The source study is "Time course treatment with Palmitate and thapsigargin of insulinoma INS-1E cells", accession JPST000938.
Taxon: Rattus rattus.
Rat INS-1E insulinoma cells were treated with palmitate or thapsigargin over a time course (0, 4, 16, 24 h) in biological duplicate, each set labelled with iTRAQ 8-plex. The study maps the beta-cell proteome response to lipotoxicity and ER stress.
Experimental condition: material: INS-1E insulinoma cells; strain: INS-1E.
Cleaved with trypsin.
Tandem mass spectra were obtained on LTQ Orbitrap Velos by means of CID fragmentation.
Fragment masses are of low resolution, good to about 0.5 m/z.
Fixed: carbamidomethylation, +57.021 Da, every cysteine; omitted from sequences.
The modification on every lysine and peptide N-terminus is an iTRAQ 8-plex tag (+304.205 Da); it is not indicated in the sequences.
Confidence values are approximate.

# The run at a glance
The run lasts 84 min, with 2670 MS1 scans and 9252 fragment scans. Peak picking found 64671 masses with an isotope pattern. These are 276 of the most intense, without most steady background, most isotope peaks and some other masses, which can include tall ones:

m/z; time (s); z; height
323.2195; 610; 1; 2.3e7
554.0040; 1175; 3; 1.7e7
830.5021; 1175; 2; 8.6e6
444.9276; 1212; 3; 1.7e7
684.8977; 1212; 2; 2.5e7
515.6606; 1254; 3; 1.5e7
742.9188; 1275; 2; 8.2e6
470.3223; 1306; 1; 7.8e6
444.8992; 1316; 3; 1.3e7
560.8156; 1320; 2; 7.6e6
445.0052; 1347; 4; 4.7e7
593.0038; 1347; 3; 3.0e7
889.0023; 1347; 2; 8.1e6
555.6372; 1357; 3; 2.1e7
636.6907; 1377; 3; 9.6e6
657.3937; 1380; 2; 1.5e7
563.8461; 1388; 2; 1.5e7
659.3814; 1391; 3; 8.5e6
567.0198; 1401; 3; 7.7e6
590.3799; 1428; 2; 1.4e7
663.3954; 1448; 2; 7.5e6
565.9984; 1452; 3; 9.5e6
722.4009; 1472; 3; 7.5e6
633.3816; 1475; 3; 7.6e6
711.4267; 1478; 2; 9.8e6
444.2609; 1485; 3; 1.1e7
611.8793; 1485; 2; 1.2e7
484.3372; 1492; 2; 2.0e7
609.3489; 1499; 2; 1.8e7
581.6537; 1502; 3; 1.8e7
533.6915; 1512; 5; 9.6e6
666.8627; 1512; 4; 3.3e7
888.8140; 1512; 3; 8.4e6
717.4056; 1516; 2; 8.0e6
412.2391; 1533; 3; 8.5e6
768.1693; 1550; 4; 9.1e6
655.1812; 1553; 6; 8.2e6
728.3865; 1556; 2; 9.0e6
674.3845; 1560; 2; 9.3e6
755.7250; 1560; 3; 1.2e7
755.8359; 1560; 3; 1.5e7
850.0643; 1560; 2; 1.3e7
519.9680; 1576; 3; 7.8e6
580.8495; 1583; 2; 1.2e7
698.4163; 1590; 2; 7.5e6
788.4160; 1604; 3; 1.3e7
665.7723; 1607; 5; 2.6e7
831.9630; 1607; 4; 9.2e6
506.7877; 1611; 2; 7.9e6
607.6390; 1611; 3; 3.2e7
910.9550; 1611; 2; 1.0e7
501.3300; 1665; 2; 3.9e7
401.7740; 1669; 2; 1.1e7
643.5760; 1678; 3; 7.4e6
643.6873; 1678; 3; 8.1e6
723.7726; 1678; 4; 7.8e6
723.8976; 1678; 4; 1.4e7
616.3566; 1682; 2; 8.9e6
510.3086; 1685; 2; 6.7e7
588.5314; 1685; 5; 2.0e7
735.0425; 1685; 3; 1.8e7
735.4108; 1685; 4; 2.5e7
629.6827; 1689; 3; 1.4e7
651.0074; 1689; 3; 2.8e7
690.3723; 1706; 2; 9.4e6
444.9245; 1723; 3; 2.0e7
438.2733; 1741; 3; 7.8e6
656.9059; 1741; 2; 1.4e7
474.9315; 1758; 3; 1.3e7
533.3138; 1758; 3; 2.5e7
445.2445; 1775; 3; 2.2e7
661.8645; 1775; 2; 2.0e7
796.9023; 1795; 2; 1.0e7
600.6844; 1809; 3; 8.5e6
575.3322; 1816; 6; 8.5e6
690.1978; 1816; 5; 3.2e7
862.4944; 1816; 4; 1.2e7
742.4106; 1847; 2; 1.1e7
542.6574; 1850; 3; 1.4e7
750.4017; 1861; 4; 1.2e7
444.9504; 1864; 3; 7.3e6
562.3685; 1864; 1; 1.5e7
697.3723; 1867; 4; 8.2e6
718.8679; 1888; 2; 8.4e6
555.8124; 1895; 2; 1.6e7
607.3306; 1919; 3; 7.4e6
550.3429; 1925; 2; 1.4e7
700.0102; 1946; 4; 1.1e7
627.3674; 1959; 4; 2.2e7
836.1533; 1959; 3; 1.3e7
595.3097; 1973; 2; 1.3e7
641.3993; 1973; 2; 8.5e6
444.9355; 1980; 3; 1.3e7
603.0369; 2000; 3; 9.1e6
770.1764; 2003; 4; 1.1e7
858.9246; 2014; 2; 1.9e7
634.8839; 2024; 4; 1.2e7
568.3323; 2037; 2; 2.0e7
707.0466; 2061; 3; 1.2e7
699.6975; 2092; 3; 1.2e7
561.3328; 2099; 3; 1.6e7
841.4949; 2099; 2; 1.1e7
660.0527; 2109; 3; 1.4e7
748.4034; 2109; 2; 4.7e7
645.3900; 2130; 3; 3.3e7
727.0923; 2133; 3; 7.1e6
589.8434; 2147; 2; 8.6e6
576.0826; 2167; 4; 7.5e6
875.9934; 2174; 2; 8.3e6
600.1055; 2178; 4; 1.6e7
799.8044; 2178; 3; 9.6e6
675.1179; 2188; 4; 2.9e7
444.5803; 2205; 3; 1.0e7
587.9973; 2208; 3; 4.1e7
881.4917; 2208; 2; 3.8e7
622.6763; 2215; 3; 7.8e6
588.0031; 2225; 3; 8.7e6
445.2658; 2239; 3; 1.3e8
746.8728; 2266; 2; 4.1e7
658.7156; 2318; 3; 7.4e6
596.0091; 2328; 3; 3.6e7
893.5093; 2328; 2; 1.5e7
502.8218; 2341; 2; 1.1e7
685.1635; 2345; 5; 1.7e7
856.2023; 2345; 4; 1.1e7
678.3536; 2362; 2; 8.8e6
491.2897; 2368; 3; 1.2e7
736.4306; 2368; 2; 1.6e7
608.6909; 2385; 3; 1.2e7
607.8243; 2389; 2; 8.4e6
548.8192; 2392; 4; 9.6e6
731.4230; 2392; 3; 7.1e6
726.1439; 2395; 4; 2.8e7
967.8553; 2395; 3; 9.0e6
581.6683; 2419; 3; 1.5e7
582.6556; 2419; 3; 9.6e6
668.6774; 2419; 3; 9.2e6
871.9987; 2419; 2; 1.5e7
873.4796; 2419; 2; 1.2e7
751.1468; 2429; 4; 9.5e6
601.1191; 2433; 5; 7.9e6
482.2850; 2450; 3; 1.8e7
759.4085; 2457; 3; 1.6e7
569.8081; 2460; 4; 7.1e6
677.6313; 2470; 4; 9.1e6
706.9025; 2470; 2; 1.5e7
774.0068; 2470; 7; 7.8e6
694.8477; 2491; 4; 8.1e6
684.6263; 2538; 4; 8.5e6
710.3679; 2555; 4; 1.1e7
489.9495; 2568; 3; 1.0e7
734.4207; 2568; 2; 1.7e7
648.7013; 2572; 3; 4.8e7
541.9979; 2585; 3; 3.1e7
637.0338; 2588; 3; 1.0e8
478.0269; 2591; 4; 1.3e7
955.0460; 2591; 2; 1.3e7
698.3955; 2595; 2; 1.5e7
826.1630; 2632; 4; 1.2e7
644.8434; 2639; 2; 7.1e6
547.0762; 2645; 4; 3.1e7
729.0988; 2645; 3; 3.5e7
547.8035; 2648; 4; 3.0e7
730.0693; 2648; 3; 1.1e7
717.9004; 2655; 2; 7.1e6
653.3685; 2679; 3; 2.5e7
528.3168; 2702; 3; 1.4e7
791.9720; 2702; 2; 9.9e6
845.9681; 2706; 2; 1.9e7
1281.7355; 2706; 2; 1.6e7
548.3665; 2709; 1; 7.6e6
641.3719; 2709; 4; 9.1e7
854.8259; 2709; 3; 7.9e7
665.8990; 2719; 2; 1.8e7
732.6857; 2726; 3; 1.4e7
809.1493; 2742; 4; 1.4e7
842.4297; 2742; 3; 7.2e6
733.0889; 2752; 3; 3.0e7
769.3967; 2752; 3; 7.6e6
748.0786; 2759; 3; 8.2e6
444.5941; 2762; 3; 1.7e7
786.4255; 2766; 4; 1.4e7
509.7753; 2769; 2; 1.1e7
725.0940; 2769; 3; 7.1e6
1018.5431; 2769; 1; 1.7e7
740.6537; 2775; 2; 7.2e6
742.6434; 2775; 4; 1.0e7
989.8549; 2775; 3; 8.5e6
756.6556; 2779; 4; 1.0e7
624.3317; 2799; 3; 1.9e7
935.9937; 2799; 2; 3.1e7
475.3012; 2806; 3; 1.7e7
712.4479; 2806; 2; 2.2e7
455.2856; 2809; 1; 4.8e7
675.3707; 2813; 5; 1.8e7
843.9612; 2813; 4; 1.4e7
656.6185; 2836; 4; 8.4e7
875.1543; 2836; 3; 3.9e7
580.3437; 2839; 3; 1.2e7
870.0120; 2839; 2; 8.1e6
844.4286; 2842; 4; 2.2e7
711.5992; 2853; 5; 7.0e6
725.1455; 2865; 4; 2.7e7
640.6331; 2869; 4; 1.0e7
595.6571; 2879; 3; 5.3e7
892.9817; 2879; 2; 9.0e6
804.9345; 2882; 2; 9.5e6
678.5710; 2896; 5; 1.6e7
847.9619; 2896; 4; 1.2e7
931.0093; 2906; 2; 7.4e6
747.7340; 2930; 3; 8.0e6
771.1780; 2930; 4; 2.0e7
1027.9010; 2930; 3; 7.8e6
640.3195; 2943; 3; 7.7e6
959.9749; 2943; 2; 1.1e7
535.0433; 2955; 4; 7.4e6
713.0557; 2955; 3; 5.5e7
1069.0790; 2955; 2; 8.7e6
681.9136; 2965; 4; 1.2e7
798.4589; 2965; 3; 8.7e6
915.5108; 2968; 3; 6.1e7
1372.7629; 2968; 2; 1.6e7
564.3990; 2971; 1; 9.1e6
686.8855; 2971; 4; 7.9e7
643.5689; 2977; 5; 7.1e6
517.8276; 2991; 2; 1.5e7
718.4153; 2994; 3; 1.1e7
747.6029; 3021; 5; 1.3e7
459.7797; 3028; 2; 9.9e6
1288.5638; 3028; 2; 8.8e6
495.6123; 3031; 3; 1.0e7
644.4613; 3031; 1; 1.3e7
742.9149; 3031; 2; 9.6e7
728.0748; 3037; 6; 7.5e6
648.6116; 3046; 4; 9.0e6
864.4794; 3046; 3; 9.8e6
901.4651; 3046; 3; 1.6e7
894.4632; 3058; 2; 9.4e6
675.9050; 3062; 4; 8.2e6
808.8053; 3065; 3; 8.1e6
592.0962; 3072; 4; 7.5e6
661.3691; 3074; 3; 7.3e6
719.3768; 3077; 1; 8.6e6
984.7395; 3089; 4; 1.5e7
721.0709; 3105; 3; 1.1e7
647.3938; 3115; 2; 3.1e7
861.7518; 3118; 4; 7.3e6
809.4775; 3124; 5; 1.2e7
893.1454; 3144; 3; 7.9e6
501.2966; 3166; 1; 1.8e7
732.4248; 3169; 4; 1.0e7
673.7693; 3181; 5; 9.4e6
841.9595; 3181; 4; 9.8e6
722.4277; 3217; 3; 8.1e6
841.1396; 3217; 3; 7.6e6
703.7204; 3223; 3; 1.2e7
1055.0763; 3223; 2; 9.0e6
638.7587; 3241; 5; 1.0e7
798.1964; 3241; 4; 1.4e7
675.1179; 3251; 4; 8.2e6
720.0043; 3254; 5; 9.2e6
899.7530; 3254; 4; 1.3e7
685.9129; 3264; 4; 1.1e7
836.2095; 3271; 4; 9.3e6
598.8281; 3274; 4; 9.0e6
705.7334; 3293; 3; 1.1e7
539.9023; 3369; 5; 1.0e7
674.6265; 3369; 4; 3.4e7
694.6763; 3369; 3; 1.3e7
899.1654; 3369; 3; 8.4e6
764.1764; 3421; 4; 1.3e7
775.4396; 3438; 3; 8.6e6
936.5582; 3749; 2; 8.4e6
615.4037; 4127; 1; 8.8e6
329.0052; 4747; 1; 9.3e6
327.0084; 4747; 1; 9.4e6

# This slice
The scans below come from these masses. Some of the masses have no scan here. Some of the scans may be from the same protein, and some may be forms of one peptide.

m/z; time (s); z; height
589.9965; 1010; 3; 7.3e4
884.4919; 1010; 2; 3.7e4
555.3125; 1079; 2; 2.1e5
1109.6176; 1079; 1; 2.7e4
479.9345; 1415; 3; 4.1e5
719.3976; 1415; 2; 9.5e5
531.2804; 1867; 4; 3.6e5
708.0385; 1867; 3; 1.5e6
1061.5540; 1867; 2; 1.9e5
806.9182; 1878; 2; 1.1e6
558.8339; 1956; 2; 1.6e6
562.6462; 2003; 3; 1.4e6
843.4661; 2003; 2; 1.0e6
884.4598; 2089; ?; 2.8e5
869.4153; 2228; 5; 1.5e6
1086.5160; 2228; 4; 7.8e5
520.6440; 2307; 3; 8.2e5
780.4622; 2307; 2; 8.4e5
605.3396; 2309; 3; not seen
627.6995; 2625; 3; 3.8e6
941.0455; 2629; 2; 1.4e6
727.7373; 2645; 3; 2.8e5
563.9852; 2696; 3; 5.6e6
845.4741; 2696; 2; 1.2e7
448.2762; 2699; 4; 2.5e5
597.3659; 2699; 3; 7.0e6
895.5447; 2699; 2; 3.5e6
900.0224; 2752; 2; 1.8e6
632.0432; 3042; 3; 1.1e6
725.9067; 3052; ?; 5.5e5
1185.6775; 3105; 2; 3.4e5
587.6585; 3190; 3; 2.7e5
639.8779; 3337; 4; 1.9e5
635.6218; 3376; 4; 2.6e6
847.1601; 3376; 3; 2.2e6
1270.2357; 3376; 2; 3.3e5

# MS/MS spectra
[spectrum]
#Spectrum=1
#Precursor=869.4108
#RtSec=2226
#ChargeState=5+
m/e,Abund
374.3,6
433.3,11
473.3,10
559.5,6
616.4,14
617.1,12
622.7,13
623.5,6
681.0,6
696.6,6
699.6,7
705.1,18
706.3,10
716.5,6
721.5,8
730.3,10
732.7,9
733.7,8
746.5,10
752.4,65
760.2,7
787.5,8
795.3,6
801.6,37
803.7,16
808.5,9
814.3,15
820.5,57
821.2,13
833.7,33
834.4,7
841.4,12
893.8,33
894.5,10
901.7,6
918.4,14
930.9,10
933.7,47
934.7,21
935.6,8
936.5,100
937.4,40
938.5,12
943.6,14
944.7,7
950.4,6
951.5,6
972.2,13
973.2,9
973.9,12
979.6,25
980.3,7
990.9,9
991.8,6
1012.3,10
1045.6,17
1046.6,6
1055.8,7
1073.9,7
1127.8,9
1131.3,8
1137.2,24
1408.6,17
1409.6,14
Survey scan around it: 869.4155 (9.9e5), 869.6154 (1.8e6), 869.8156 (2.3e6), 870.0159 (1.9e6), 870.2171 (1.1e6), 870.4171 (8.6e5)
Proposed peptides: {"QGSGSSQPM[Oxidation]EVQEGYGFGTDDPYSSAEPHVSGM[Oxidation]KR": "99%"}
Peak identities:
mz,ion
433.3,b1
473.3,b2-NH3
616.4,b4-H2O or y8 2+
681.0,y9 2+
705.1,b11 2+
716.5,y10 2+
721.5,b5
752.4,y18 3+
803.7,y12 2+
808.5,b6
820.5,y20 3+
833.7,b13 2+
893.8,y22 3+
918.4,b7-H2O
933.7,y14 2+
936.5,b7
937.4,b7 iso1
943.6,b15 2+
972.2,b16 2+
990.9,y15 2+
1012.3,y25 3+
1045.6,b17 2+
1073.9,b18 2+
1127.8,y18 2+
1408.6,b11
1409.6,b11 iso1

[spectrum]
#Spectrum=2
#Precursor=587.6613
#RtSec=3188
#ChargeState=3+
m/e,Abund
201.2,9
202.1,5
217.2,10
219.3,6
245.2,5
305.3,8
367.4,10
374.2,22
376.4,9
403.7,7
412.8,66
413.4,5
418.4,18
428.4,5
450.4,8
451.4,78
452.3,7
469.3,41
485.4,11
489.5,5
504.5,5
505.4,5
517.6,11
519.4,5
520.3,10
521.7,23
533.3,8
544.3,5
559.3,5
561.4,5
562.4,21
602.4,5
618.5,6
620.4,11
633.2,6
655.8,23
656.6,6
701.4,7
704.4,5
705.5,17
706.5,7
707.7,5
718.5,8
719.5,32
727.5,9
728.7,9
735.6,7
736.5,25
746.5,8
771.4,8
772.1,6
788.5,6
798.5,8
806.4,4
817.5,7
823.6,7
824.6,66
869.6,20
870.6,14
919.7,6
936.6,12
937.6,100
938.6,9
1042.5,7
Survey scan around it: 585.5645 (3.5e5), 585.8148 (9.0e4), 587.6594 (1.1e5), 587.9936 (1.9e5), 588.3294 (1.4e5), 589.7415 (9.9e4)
Proposed peptides: {"IDSVW[Dioxidation]PFEK": "90%"}
Peak identities:
mz,ion
412.8,y4 2+
418.4,b1
451.4,y1
452.3,y1 iso1
469.3,b5 2+
505.4,a2
521.7,y5 2+
533.3,b2
562.4,y6-H2O 2+ or y2-H2O
602.4,b3-H2O
620.4,b3
655.8,b8 2+
719.5,b4
727.5,y3
824.6,y4
937.6,b5
938.6,b5 iso1

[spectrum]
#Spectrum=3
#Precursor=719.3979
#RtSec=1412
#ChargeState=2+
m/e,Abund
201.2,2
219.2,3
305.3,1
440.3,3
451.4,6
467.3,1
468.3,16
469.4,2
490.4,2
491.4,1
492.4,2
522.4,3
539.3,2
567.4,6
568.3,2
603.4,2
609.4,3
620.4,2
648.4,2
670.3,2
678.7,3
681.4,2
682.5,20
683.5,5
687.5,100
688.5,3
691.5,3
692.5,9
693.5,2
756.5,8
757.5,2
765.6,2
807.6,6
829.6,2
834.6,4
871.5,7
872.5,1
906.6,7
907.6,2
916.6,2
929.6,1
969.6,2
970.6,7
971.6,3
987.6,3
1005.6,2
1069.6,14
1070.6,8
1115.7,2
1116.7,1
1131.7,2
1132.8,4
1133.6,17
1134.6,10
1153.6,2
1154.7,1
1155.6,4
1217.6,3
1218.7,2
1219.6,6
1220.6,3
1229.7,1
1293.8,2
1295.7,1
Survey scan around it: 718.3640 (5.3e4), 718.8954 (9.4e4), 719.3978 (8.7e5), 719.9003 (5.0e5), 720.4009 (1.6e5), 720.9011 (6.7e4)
Proposed peptides: {"YVDM[Oxidation]SAK": "99%"}
Peak identities:
mz,ion
440.3,a1
451.4,y1
468.3,b1
469.4,b1 iso1
522.4,y2
567.4,b2
568.3,b2 iso1
609.4,y3
682.5,b3
683.5,b3 iso1
756.5,y4
757.5,y4 iso1
871.5,y5
872.5,y5 iso1
969.6,b6-H2O
970.6,y6
971.6,y6 iso1
987.6,b6

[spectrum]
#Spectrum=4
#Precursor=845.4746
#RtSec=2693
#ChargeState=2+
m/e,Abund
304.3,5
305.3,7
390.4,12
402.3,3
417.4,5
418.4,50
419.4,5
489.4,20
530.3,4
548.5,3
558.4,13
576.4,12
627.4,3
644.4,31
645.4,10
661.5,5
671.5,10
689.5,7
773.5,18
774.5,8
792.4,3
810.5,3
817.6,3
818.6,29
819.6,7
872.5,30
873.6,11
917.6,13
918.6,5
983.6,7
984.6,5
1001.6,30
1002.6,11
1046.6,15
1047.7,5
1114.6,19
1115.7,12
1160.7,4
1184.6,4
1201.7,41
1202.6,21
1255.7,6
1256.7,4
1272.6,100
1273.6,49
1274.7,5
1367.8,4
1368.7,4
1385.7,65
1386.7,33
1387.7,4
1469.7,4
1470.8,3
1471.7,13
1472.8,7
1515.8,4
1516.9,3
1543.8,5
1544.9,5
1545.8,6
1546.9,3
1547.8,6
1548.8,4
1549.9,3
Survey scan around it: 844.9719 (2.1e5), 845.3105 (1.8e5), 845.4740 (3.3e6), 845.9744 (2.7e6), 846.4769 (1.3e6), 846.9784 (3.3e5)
Proposed peptides: {"IASLEVENQNLR": "99%"}
Peak identities:
mz,ion
390.4,a1
402.3,y3
418.4,b1
419.4,b1 iso1
489.4,b2
530.3,y4
548.5,a3
558.4,b3-H2O
576.4,b3
627.4,y5-NH3
644.4,y5
645.4,y5 iso1
661.5,a4
671.5,b4-H2O
689.5,b4
773.5,y6
774.5,y6 iso1
818.6,b5
819.6,b5 iso1
872.5,y7
873.6,y7 iso1
917.6,b6
918.6,b6 iso1
983.6,y8-H2O
1001.6,y8
1002.6,y8 iso1
1046.6,b7
1047.7,b7 iso1
1114.6,y9
1115.7,y9 iso1
1160.7,b8
1184.6,y10-NH3
1201.7,y10
1202.6,y10 iso1
1255.7,y11-NH3
1256.7,y11-NH3 iso1
1272.6,y11
1273.6,y11 iso1
1385.7,b10-NH3
1386.7,b10-NH3 iso1
1515.8,b11
1516.9,b11 iso1

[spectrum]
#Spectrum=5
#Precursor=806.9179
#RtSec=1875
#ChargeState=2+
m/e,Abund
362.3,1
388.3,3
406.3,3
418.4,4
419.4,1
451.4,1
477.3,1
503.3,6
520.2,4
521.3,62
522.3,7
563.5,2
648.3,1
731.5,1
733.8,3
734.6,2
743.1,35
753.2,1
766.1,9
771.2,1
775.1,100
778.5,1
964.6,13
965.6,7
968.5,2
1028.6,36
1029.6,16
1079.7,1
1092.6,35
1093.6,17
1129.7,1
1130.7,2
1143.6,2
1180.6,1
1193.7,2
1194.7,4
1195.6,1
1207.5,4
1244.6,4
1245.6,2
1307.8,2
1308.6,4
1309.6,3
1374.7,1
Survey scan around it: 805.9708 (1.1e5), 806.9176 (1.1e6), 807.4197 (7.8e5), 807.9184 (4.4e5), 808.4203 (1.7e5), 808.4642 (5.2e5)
Proposed peptides: {"TDPSIM[Oxidation]GGM[Oxidation]IVR": "90%"}
Peak identities:
mz,ion
406.3,b1
503.3,b2-H2O
521.3,b2
522.3,b2 iso1
1092.6,y10
1093.6,y10 iso1
1207.5,y11

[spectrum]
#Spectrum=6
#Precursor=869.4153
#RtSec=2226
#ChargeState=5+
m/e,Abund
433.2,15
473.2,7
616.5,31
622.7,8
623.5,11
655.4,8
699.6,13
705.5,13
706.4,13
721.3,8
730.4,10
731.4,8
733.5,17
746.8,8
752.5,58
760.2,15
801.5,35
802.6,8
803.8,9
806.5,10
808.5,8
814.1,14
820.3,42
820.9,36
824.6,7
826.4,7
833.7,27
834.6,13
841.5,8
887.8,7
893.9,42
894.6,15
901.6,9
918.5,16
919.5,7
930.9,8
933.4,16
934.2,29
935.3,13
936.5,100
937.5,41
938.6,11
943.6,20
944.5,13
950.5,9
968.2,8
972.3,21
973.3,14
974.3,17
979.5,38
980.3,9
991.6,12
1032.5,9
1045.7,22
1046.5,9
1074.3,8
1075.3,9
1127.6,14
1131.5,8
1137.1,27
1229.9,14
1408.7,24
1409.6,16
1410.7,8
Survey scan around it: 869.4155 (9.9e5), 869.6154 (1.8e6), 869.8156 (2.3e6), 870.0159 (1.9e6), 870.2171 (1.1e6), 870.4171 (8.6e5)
Proposed peptides: {"QGSGSSQPM[Oxidation]EVQEGYGFGTDDPYSSAEPHVSGM[Oxidation]KR": "25%", "QGSGSSQP[Oxidation]MEVQEGYGFGTDDPYSSAEPHVSGM[Oxidation]KR": "10%"}
The doubt is over which residue is modified.
Peak identities for the leading candidate:
mz,ion
433.2,b1
473.2,b2-NH3
616.5,y8 2+ or b4-H2O
721.3,b5
752.5,y18 3+
801.5,y19 3+
808.5,b6
820.3,y20 3+
893.9,y22 3+
918.5,b7-H2O
936.5,b7
937.5,b7 iso1
979.5,y24 3+ or y6-H2O
1045.7,b17 2+
1074.3,b18 2+
1127.6,y18 2+
1229.9,y20 2+
1408.7,b11
1409.6,b11 iso1

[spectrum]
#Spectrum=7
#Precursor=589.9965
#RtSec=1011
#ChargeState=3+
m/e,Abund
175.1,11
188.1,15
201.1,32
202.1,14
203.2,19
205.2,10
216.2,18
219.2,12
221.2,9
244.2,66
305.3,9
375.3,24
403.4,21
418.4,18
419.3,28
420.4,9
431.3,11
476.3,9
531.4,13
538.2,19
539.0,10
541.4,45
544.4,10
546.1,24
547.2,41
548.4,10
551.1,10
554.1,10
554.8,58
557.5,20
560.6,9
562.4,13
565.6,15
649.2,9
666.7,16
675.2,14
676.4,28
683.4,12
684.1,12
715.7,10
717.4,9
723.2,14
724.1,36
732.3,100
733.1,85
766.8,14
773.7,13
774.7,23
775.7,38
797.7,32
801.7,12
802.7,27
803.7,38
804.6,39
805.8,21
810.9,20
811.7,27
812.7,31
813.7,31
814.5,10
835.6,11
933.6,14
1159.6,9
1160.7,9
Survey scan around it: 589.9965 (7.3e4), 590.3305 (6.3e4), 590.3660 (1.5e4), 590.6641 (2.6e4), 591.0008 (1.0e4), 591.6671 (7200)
Proposed peptides: {"NQEQEKVER": "99%"}
Peak identities:
mz,ion
175.1,y1
403.4,y3
418.4,y4 2+
419.3,b1
420.4,b1 iso1
547.2,y6 2+ or b2
676.4,b3
683.4,b6 2+
724.1,b7-H2O 2+
733.1,b7 2+
797.7,b8 2+
804.6,b4
805.8,b4 iso1
835.6,y4
933.6,b5

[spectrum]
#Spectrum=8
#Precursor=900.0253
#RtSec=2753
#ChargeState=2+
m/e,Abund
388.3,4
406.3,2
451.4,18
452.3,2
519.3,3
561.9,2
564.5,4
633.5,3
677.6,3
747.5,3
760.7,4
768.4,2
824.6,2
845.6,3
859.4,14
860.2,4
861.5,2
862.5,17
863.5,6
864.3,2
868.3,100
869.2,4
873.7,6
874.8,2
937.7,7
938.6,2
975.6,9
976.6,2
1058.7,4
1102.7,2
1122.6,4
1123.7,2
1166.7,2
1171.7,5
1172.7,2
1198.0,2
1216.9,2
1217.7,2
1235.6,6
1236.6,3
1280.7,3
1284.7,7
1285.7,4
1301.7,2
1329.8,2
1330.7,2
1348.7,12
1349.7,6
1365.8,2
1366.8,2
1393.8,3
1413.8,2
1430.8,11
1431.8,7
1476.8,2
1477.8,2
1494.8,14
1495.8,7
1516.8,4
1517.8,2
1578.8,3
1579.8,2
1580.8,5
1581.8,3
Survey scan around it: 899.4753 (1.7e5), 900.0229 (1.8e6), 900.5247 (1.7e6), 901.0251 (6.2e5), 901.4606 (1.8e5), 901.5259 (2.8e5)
Proposed peptides: {"TLNNDIM[Oxidation]LIK": "99%"}
Peak identities:
mz,ion
406.3,b1
451.4,y1
452.3,y1 iso1
519.3,b2
564.5,y2
633.5,b3
677.6,y3
747.5,b4
824.6,y4
862.5,b5
863.5,b5 iso1
937.7,y5
938.6,y5 iso1
975.6,b6
976.6,b6 iso1
1122.6,b7
1123.7,b7 iso1
1166.7,y7
1235.6,b8
1236.6,b8 iso1
1280.7,y8
1348.7,b9
1349.7,b9 iso1
1393.8,y9

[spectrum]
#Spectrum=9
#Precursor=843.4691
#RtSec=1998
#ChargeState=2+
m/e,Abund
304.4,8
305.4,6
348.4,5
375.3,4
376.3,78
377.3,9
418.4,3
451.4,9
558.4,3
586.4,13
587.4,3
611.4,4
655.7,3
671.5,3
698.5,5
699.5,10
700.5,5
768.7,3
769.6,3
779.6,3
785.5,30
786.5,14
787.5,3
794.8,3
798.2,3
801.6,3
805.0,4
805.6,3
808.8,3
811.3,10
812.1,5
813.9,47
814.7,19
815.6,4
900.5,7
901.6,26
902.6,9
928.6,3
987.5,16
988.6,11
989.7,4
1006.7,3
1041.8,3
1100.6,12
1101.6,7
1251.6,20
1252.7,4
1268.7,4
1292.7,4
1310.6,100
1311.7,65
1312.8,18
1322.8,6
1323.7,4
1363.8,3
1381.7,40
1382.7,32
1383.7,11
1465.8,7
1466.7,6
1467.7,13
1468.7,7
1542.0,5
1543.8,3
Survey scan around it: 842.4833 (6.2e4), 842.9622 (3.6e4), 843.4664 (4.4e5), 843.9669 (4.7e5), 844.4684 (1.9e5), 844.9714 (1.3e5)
Proposed peptides: {"APILSDSSCK": "99%"}
Peak identities:
mz,ion
348.4,a1
376.3,b1
377.3,b1 iso1
451.4,y1
558.4,a3
586.4,b3
587.4,b3 iso1
611.4,y2
671.5,a4
698.5,y3
699.5,b4
700.5,b4 iso1
768.7,b5-H2O
785.5,y4
900.5,y5
901.6,b6
902.6,b6 iso1
987.5,y6
1100.6,y7
1101.6,y7 iso1
1292.7,y9-H2O
1310.6,y9
1311.7,y9 iso1

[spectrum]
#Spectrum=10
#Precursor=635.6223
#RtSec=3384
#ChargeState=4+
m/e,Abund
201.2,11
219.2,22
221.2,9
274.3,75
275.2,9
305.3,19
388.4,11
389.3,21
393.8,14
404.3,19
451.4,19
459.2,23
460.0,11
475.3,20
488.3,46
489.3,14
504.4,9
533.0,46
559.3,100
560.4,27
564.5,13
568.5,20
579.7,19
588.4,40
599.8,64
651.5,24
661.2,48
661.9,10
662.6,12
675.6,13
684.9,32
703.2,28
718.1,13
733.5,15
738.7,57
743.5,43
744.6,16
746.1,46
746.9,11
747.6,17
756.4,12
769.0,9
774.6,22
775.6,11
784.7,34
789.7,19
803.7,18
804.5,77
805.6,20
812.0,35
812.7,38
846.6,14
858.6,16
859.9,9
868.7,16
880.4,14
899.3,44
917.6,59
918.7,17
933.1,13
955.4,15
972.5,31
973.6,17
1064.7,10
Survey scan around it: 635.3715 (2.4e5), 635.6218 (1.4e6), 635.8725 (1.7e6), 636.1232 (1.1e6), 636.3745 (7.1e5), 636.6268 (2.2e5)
Proposed peptides: {"VAISELFAKNDLAAVDVR": "99%"}
Peak identities:
mz,ion
274.3,y2
389.3,y3
404.3,b1
475.3,b2
488.3,y4
489.3,y4 iso1
559.3,y5
579.7,y13 3+
588.4,b3
675.6,b4
703.2,y10 2+
738.7,y11 2+
743.5,y7
744.6,y7 iso1
784.7,b9 2+
804.5,b5
805.6,b5 iso1
812.0,y12 2+
858.6,y8
868.7,y13 2+
899.3,b11 2+
917.6,b6
918.7,b6 iso1
933.1,y14 2+
972.5,y9
973.6,y9 iso1
1064.7,b7

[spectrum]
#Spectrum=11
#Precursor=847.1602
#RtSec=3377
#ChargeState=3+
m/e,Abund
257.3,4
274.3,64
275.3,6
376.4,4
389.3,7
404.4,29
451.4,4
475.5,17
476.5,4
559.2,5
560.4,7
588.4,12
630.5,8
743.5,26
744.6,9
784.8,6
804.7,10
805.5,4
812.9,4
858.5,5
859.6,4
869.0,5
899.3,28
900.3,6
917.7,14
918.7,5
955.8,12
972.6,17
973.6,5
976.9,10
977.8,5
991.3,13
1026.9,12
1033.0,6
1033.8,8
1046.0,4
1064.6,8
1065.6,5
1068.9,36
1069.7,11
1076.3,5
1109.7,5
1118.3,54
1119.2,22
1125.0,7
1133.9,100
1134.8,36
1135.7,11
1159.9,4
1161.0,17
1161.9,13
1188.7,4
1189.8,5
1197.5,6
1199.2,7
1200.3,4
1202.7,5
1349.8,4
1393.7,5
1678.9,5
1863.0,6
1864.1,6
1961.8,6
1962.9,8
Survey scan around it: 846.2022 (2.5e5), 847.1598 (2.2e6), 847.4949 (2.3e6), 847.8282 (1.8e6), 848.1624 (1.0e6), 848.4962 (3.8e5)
The same neutral mass as scan 10, in a different charge state and at about the same time. The peaks in common include scan 10's b7, b9 2+, b11 2+, y2, y3, y7, y8 and y9.
Proposed peptides: {"VAISELFAKNDLAAVDVR": "99%"}
Peak identities:
mz,ion
257.3,y2-NH3
274.3,y2
376.4,a1
389.3,y3
404.4,b1
475.5,b2
476.5,b2 iso1
588.4,b3
630.5,y6
743.5,y7
744.6,y7 iso1
784.8,b9 2+
804.7,b5
805.5,b5 iso1
858.5,y8
899.3,b11 2+
917.7,b6
918.7,b6 iso1
955.8,b12 2+
972.6,y9
973.6,y9 iso1
976.9,y15 2+
991.3,b13 2+
1026.9,b14 2+
1033.0,y16 2+
1064.6,b7
1065.6,b7 iso1
1068.9,y17 2+
1076.3,b15 2+
1133.9,b16 2+

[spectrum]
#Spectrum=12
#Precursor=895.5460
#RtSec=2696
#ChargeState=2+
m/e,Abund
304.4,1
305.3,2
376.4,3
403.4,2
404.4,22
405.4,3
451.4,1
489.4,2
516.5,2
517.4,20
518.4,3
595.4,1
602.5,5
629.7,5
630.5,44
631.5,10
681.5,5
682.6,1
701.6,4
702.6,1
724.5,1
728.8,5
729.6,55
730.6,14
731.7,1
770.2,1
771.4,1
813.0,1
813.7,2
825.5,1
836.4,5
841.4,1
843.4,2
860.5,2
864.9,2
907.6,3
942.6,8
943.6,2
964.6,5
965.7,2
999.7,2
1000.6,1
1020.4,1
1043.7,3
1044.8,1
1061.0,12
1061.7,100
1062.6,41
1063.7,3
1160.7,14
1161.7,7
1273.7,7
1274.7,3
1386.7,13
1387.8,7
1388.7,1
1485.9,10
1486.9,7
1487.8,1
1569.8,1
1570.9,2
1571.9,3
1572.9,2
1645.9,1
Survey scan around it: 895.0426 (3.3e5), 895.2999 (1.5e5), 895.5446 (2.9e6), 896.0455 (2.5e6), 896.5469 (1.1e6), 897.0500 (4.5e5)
Proposed peptides: {"VLLVPGPEKET": "99%"}
Peak identities:
mz,ion
376.4,a1
404.4,b1
405.4,b1 iso1
489.4,a2
517.4,b2
518.4,b2 iso1
602.5,a3
630.5,b3
631.5,b3 iso1
681.5,y3
682.6,y3 iso1
701.6,a4
729.6,b4
730.6,b4 iso1
907.6,y5
964.6,y6
965.7,y6 iso1
1043.7,y7-H2O
1044.8,y7-H2O iso1
1061.7,y7
1062.6,y7 iso1
1160.7,y8
1161.7,y8 iso1
1273.7,y9
1274.7,y9 iso1
1386.7,y10
1387.8,y10 iso1

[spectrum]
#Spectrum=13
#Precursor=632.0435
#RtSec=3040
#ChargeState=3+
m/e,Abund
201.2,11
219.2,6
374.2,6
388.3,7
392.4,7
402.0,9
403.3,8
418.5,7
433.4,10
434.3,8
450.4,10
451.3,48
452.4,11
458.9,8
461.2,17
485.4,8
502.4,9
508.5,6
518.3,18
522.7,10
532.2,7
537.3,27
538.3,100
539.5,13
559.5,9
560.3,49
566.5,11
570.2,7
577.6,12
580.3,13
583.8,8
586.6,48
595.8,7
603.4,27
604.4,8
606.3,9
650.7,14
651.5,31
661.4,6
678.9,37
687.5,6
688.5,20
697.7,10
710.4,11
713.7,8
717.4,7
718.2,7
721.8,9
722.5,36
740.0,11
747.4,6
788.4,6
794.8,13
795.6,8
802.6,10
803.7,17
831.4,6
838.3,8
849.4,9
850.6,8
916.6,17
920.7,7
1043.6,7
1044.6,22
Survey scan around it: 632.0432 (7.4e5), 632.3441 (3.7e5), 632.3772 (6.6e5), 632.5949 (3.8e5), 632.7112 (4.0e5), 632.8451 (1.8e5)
Proposed peptides: {"GVVQDLQQAISK": "99%"}
Peak identities:
mz,ion
433.4,a2 or y1-H2O
451.3,y1
452.4,y1 iso1
458.9,b6 2+
461.2,b2
522.7,b7 2+
537.3,y7-H2O 2+
538.3,y2
539.5,y2 iso1
560.3,b3
586.6,b8 2+
651.5,y3
678.9,b10 2+
688.5,b4
713.7,b11-H2O 2+
717.4,y10 2+
722.5,y4
916.6,b6
1044.6,b7

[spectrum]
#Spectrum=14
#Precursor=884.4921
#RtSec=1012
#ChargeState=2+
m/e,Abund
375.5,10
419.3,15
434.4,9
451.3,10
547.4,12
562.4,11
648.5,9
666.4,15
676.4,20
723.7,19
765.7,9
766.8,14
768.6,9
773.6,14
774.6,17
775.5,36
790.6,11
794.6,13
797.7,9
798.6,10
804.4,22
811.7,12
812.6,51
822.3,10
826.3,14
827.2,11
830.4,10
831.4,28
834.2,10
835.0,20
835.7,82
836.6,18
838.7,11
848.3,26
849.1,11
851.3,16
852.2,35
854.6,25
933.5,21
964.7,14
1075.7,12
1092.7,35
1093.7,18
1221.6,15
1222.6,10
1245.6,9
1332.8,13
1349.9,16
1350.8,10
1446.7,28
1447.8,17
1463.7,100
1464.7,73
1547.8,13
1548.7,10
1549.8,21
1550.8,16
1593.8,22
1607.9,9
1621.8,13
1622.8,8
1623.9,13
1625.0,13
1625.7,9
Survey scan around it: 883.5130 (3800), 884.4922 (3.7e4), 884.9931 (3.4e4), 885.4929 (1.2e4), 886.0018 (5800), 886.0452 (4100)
The same neutral mass as scan 7, in a different charge state and at about the same time. The peaks in common include scan 7's b1, b3, b4, b5, b8 2+ and y4.
Proposed peptides: {"NQEQEKVER": "99%"}
Peak identities:
mz,ion
419.3,b1
547.4,b2
648.5,a3
676.4,b3
797.7,b8 2+
804.4,b4
835.7,y4
836.6,y4 iso1
933.5,b5
964.7,y5
1075.7,y6-NH3
1092.7,y6
1093.7,y6 iso1
1221.6,y7
1222.6,y7 iso1
1332.8,y8-NH3
1349.9,y8
1350.8,y8 iso1
1446.7,b7-H2O
1447.8,b7-H2O iso1
1593.8,b8

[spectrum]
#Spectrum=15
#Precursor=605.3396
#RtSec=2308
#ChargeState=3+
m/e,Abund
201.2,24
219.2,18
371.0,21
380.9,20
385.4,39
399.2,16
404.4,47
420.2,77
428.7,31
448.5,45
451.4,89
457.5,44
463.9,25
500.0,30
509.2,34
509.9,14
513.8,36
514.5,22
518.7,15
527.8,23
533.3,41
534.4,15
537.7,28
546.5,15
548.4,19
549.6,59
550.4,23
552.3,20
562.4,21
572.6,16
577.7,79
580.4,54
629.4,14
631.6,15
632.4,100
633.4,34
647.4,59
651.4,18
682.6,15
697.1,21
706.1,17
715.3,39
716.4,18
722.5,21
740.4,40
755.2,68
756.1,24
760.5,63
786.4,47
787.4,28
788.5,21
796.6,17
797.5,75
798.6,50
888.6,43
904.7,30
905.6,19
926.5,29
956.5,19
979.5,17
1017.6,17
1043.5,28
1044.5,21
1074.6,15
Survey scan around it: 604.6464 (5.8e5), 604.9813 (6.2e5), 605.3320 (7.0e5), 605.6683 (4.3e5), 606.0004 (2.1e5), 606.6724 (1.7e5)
Proposed peptides: {"VGSVLQEGCEK": "90%"}
Peak identities:
mz,ion
371.0,y3 2+
380.9,b5 2+
404.4,b1
451.4,y1
463.9,y5 2+
509.2,b7 2+
527.8,y6 2+
537.7,b8 2+
548.4,b3
562.4,y2-H2O
580.4,y2
629.4,b4-H2O
647.4,b4
682.6,b10 2+
697.1,y10-H2O 2+
706.1,y10 2+
722.5,y3-H2O
740.4,y3
760.5,b5
797.5,y4
888.6,b6
926.5,y5
1017.6,b7
1074.6,b8

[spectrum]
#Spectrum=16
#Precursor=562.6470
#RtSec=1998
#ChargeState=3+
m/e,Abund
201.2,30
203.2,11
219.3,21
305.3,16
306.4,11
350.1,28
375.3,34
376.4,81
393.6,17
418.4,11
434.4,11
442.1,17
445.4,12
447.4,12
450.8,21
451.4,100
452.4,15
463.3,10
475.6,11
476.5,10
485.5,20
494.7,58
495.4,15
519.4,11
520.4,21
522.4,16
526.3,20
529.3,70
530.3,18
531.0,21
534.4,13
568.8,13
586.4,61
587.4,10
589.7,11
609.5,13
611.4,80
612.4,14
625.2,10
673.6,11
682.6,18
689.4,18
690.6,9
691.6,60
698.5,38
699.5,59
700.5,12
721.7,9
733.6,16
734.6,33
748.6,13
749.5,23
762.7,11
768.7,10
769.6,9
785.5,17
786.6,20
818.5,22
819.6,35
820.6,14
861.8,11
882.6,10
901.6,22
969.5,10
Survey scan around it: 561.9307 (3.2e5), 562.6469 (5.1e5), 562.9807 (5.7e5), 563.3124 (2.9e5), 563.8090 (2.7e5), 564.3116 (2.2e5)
The same neutral mass as scan 9, at another charge and at about the same time. Shared peaks include that scan's b1, b3, b4, b6, y2, y3 and y4.
Proposed peptides: {"APILSDSSCK": "99%"}
Peak identities:
mz,ion
376.4,b1
434.4,y1-NH3
445.4,a2
450.8,y5 2+
451.4,y1 or b6 2+
494.7,y6 2+ or b7 2+
529.3,b8-H2O 2+
586.4,b3
587.4,b3 iso1
609.5,b9-H2O 2+
611.4,y2
612.4,y2 iso1
698.5,y3
699.5,b4
700.5,b4 iso1
785.5,y4
786.6,b5
901.6,b6

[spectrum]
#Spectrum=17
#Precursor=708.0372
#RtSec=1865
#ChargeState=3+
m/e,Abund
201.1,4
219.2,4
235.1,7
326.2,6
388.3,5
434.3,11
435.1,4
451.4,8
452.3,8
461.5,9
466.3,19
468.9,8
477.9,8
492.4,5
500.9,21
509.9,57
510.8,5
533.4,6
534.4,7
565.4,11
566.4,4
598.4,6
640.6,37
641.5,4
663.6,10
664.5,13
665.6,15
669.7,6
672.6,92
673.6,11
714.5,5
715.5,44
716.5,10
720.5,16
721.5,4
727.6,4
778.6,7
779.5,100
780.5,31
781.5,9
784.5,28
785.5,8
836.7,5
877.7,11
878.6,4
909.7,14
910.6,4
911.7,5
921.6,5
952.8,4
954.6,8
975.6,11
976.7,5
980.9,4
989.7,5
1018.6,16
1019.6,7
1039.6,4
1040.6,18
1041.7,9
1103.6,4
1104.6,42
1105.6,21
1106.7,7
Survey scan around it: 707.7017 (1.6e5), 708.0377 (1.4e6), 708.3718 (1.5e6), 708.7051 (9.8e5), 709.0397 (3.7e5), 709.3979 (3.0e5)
Proposed peptides: {"M[Oxidation]IVDPVEPHGEM[Oxidation]K": "99%"}
Peak identities:
mz,ion
434.3,y1-NH3
451.4,y1
461.5,y5 2+
500.9,y6-H2O 2+
509.9,y6 2+
565.4,b2
566.4,b2 iso1
598.4,y2
663.6,y9-H2O 2+
664.5,b3
672.6,y9 2+
779.5,b4 or y11 2+
784.5,y4
785.5,y4 iso1
921.6,y5
975.6,b6
976.7,b6 iso1
1018.6,y6
1019.6,y6 iso1
1104.6,b7
1105.6,b7 iso1

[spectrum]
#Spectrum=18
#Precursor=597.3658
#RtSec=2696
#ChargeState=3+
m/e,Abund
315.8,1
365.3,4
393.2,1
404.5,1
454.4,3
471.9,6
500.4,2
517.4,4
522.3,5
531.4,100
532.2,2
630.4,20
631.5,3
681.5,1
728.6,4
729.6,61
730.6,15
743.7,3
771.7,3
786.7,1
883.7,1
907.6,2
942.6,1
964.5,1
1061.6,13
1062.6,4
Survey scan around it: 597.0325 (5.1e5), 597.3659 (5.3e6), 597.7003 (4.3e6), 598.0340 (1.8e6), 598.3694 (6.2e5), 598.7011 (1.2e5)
The same neutral mass as scan 12, at another charge and at about the same time. The peaks in common include that scan's b2, b3, b4, y5, y6 and y7.
Proposed peptides: {"VLLVPGPEKET": "99%"}
Peak identities:
mz,ion
365.3,b4 2+
454.4,y5 2+
500.4,b2-NH3
517.4,b2
522.3,y7-H2O 2+
531.4,y7 2+
630.4,b3
631.5,b3 iso1
729.6,b4
730.6,b4 iso1
771.7,b9 2+
883.7,b6
907.6,y5
964.5,y6
1061.6,y7
1062.6,y7 iso1

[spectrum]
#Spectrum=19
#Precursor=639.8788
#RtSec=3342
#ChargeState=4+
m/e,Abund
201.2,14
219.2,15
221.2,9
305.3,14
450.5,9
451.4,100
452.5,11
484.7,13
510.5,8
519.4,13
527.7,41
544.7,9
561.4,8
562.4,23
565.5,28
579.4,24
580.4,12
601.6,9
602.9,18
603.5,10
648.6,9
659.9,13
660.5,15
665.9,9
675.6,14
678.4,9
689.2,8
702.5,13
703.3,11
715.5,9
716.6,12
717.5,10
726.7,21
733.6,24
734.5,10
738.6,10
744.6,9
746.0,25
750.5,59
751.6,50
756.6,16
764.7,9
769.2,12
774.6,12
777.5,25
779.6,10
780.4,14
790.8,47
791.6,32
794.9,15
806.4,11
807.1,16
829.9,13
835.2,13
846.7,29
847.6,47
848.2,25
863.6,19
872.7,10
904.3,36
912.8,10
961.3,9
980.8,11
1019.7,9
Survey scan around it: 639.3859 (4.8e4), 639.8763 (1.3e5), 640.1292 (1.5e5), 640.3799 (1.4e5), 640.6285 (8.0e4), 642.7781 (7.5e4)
Proposed peptides: {"TIEELEKELLNGQK": "99%"}
Peak identities:
mz,ion
451.4,y1
452.5,y1 iso1
519.4,b2
562.4,y2-NH3
579.4,y2
580.4,y2 iso1
726.7,b7 2+
750.5,y4
777.5,b4
790.8,b8 2+
847.6,b9 2+
863.6,y5
904.3,b10 2+
961.3,b11 2+
980.8,b12-H2O 2+
1019.7,b6 or y12 2+

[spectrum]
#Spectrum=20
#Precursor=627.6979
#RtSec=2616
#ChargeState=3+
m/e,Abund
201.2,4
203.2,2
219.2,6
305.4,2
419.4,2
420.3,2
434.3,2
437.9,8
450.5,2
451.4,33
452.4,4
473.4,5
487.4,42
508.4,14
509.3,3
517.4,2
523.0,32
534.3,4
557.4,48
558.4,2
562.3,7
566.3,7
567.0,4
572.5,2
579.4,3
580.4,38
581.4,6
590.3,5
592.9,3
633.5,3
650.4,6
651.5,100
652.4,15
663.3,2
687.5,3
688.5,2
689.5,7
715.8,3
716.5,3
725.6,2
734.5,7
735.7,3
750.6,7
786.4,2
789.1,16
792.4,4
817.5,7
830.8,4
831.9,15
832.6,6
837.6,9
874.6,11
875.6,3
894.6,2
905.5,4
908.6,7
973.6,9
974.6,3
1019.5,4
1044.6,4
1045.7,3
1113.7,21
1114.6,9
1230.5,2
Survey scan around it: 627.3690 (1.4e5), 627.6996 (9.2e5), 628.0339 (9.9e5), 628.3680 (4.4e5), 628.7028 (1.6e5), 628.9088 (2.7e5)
Proposed peptides: {"EGVVQGVASVAEK": "99%"}
Peak identities:
mz,ion
419.4,y5 2+
434.3,b1
437.9,b6 2+
451.4,y1
452.4,y1 iso1
473.4,b2-H2O
487.4,b7 2+
523.0,b8 2+
557.4,b9-H2O 2+
566.3,b9 2+
580.4,y2
581.4,y2 iso1
590.3,b3
633.5,y3-H2O
651.5,y3
652.4,y3 iso1
689.5,b4
750.6,y4
817.5,b5
837.6,y5
874.6,b6
875.6,b6 iso1
908.6,y6
973.6,b7
974.6,b7 iso1
1044.6,b8
1045.7,b8 iso1
1113.7,b9-H2O
1114.6,b9-H2O iso1

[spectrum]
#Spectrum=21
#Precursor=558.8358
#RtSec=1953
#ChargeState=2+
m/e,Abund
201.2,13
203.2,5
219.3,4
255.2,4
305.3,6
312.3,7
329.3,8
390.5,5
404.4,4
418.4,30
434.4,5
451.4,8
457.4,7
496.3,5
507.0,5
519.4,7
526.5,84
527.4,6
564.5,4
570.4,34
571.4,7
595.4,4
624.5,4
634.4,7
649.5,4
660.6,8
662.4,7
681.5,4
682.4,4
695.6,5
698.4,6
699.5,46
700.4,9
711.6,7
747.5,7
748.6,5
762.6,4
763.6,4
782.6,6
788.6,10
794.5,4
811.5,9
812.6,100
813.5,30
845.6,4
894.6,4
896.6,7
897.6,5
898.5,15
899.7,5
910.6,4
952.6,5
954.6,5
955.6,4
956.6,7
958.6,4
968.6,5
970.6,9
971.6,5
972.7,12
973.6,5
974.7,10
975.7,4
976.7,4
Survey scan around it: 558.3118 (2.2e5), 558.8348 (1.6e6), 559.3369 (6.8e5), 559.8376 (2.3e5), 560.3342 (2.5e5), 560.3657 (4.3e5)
Proposed peptides: {"LELQGPR": "95%"}
Peak identities:
mz,ion
255.2,y2-NH3
312.3,y3-NH3
329.3,y3
418.4,b1
457.4,y4
519.4,a2
570.4,y5
571.4,y5 iso1
660.6,b3
681.5,y6-H2O
699.5,y6
700.4,y6 iso1
788.6,b4
845.6,b5

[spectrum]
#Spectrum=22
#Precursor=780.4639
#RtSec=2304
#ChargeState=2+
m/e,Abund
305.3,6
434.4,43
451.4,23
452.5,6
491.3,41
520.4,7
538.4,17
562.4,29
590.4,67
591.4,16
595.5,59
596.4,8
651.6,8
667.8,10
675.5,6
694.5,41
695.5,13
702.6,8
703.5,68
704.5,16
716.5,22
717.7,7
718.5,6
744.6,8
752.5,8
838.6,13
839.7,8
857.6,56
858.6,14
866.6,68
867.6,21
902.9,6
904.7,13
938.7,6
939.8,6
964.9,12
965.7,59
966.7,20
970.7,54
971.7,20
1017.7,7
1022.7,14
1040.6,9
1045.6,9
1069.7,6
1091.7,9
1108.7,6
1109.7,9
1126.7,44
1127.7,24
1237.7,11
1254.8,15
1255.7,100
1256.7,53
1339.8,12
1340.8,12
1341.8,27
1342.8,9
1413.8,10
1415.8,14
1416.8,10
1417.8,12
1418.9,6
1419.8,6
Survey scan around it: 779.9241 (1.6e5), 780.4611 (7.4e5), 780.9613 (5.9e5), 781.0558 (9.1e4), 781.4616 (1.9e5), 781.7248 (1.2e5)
Proposed peptides: {"EGVLYVGSK": "99%"}
Peak identities:
mz,ion
434.4,b1
451.4,y1
452.5,y1 iso1
491.3,b2
520.4,y2-H2O
538.4,y2
562.4,a3
590.4,b3
591.4,b3 iso1
595.5,y3
596.4,y3 iso1
675.5,a4
694.5,y4
695.5,y4 iso1
703.5,b4
704.5,b4 iso1
838.6,a5
857.6,y5
858.6,y5 iso1
866.6,b5
867.6,b5 iso1
965.7,b6
966.7,b6 iso1
970.7,y6
971.7,y6 iso1
1022.7,b7
1069.7,y7
1091.7,b8-H2O
1108.7,y8-H2O
1109.7,b8
1126.7,y8
1127.7,y8 iso1

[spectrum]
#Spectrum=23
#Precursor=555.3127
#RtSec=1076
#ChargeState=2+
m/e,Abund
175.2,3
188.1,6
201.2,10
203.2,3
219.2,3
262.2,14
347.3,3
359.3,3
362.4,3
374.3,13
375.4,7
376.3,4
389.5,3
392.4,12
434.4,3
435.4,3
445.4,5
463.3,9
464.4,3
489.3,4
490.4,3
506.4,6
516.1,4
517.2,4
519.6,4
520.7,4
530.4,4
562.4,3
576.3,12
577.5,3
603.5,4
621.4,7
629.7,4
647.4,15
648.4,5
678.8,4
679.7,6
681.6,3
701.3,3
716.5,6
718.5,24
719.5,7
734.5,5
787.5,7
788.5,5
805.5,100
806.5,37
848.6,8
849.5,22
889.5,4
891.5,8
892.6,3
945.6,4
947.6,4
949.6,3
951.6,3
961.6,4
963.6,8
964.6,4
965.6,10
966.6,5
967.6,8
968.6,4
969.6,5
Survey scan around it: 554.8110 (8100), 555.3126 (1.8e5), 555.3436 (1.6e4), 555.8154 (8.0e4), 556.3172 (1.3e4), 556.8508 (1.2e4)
Proposed peptides: {"SAASLNSR": "99%"}
Peak identities:
mz,ion
175.2,y1
262.2,y2
392.4,b1
445.4,b2-H2O
463.3,b2
464.4,b2 iso1
489.3,y4
506.4,a3
576.3,y5
577.5,y5 iso1
603.5,b4-H2O
621.4,b4
647.4,y6
648.4,y6 iso1
716.5,b5-H2O
718.5,y7
719.5,y7 iso1
734.5,b5
848.6,b6

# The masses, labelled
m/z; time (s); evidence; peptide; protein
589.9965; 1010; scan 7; NQEQEKVER; Eif3c
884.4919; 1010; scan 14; NQEQEKVER; Eif3c
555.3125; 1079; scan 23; SAASLNSR; PRSS1 of Bos taurus, a contaminant
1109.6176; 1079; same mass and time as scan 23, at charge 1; SAASLNSR; PRSS1 of Bos taurus, a contaminant
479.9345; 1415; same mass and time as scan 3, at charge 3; YVDM[Oxidation]SAK; Atp5po
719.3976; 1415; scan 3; YVDM[Oxidation]SAK; Atp5po
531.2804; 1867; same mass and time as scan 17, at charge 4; M[Oxidation]IVDPVEPHGEM[Oxidation]K; Trim28
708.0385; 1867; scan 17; M[Oxidation]IVDPVEPHGEM[Oxidation]K; Trim28
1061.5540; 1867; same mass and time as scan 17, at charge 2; M[Oxidation]IVDPVEPHGEM[Oxidation]K; Trim28
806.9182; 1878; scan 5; TDPSIM[Oxidation]GGM[Oxidation]IVR; Atp5po
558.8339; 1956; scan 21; LELQGPR; Ncl
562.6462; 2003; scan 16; APILSDSSCK; PRSS1 of Bos taurus, a contaminant
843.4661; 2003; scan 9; APILSDSSCK; PRSS1 of Bos taurus, a contaminant
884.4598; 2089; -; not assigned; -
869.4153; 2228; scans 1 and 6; QGSGSSQPM[Oxidation]EVQEGYGFGTDDPYSSAEPHVSGM[Oxidation]KR; Trim28
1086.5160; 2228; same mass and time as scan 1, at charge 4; QGSGSSQPM[Oxidation]EVQEGYGFGTDDPYSSAEPHVSGM[Oxidation]KR; Trim28
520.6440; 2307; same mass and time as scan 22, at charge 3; EGVLYVGSK; Sncb (or a close relative)
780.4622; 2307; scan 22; EGVLYVGSK; Sncb (or a close relative)
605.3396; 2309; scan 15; VGSVLQEGCEK; Sdha
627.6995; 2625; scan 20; EGVVQGVASVAEK; Sncb
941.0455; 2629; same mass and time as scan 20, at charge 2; EGVVQGVASVAEK; Sncb
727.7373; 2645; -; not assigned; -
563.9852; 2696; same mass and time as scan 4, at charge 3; IASLEVENQNLR; Eef1d
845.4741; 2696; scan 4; IASLEVENQNLR; Eef1d
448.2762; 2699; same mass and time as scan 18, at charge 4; VLLVPGPEKET; Vat1
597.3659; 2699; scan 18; VLLVPGPEKET; Vat1
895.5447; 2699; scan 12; VLLVPGPEKET; Vat1
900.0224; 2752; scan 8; TLNNDIM[Oxidation]LIK; PRSS1 of Bos taurus (or a close relative), a contaminant
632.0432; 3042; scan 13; GVVQDLQQAISK; Eef1d
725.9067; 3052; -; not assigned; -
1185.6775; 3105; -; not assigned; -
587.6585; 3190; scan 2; IDSVW[Dioxidation]PFEK; Vat1
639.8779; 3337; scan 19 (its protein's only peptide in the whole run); TIEELEKELLNGQK; Gpd1l (rests on one peptide)
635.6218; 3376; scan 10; VAISELFAKNDLAAVDVR; Ncl
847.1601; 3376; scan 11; VAISELFAKNDLAAVDVR; Ncl
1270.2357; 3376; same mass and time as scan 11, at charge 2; VAISELFAKNDLAAVDVR; Ncl

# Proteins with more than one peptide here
- Scans 1 and 17: 2 peptides of Transcription intermediary factor 1-beta (Trim28, O08629, Rattus norvegicus). These scans cover residues 380-392 and 437-471 of its 835 residues. Scan 6 may belong here too.
- Scans 2, 12 and 18: 2 peptides of Synaptic vesicle membrane protein VAT-1 homolog (Vat1, Q3MIE4, Rattus norvegicus). These scans cover residues 369-377 and 394-404 of its 404 residues.
- Scans 3 and 5: 2 peptides of ATP synthase peripheral stalk subunit OSCP, mitochondrial (Atp5po, Q06647, Rattus norvegicus). These scans cover residues 177-188 and 193-199 of its 213 residues.
- Scans 4 and 13: 2 peptides of Elongation factor 1-delta (Eef1d, Q68FR9, Rattus norvegicus). These scans cover residues 84-107 of its 281 residues.
- Scans 8, 9, 16 and 23: 3 peptides of Serine protease 1 (PRSS1, P00760, Bos taurus), a common contaminant. These scans cover residues 103-112, 115-122 and 163-172 of its 246 residues. 1 of the peptides could also come from a close relative.
- Scans 10, 11 and 21: 2 peptides of Nucleolin (Ncl, P13383, Rattus norvegicus). These scans cover residues 329-346 and 558-564 of its 713 residues.
- Scans 20 and 22: 2 peptides of Beta-synuclein (Sncb, Q63754, Rattus norvegicus). These scans cover residues 35-43 and 46-58 of its 137 residues. 1 of the peptides could also come from a close relative.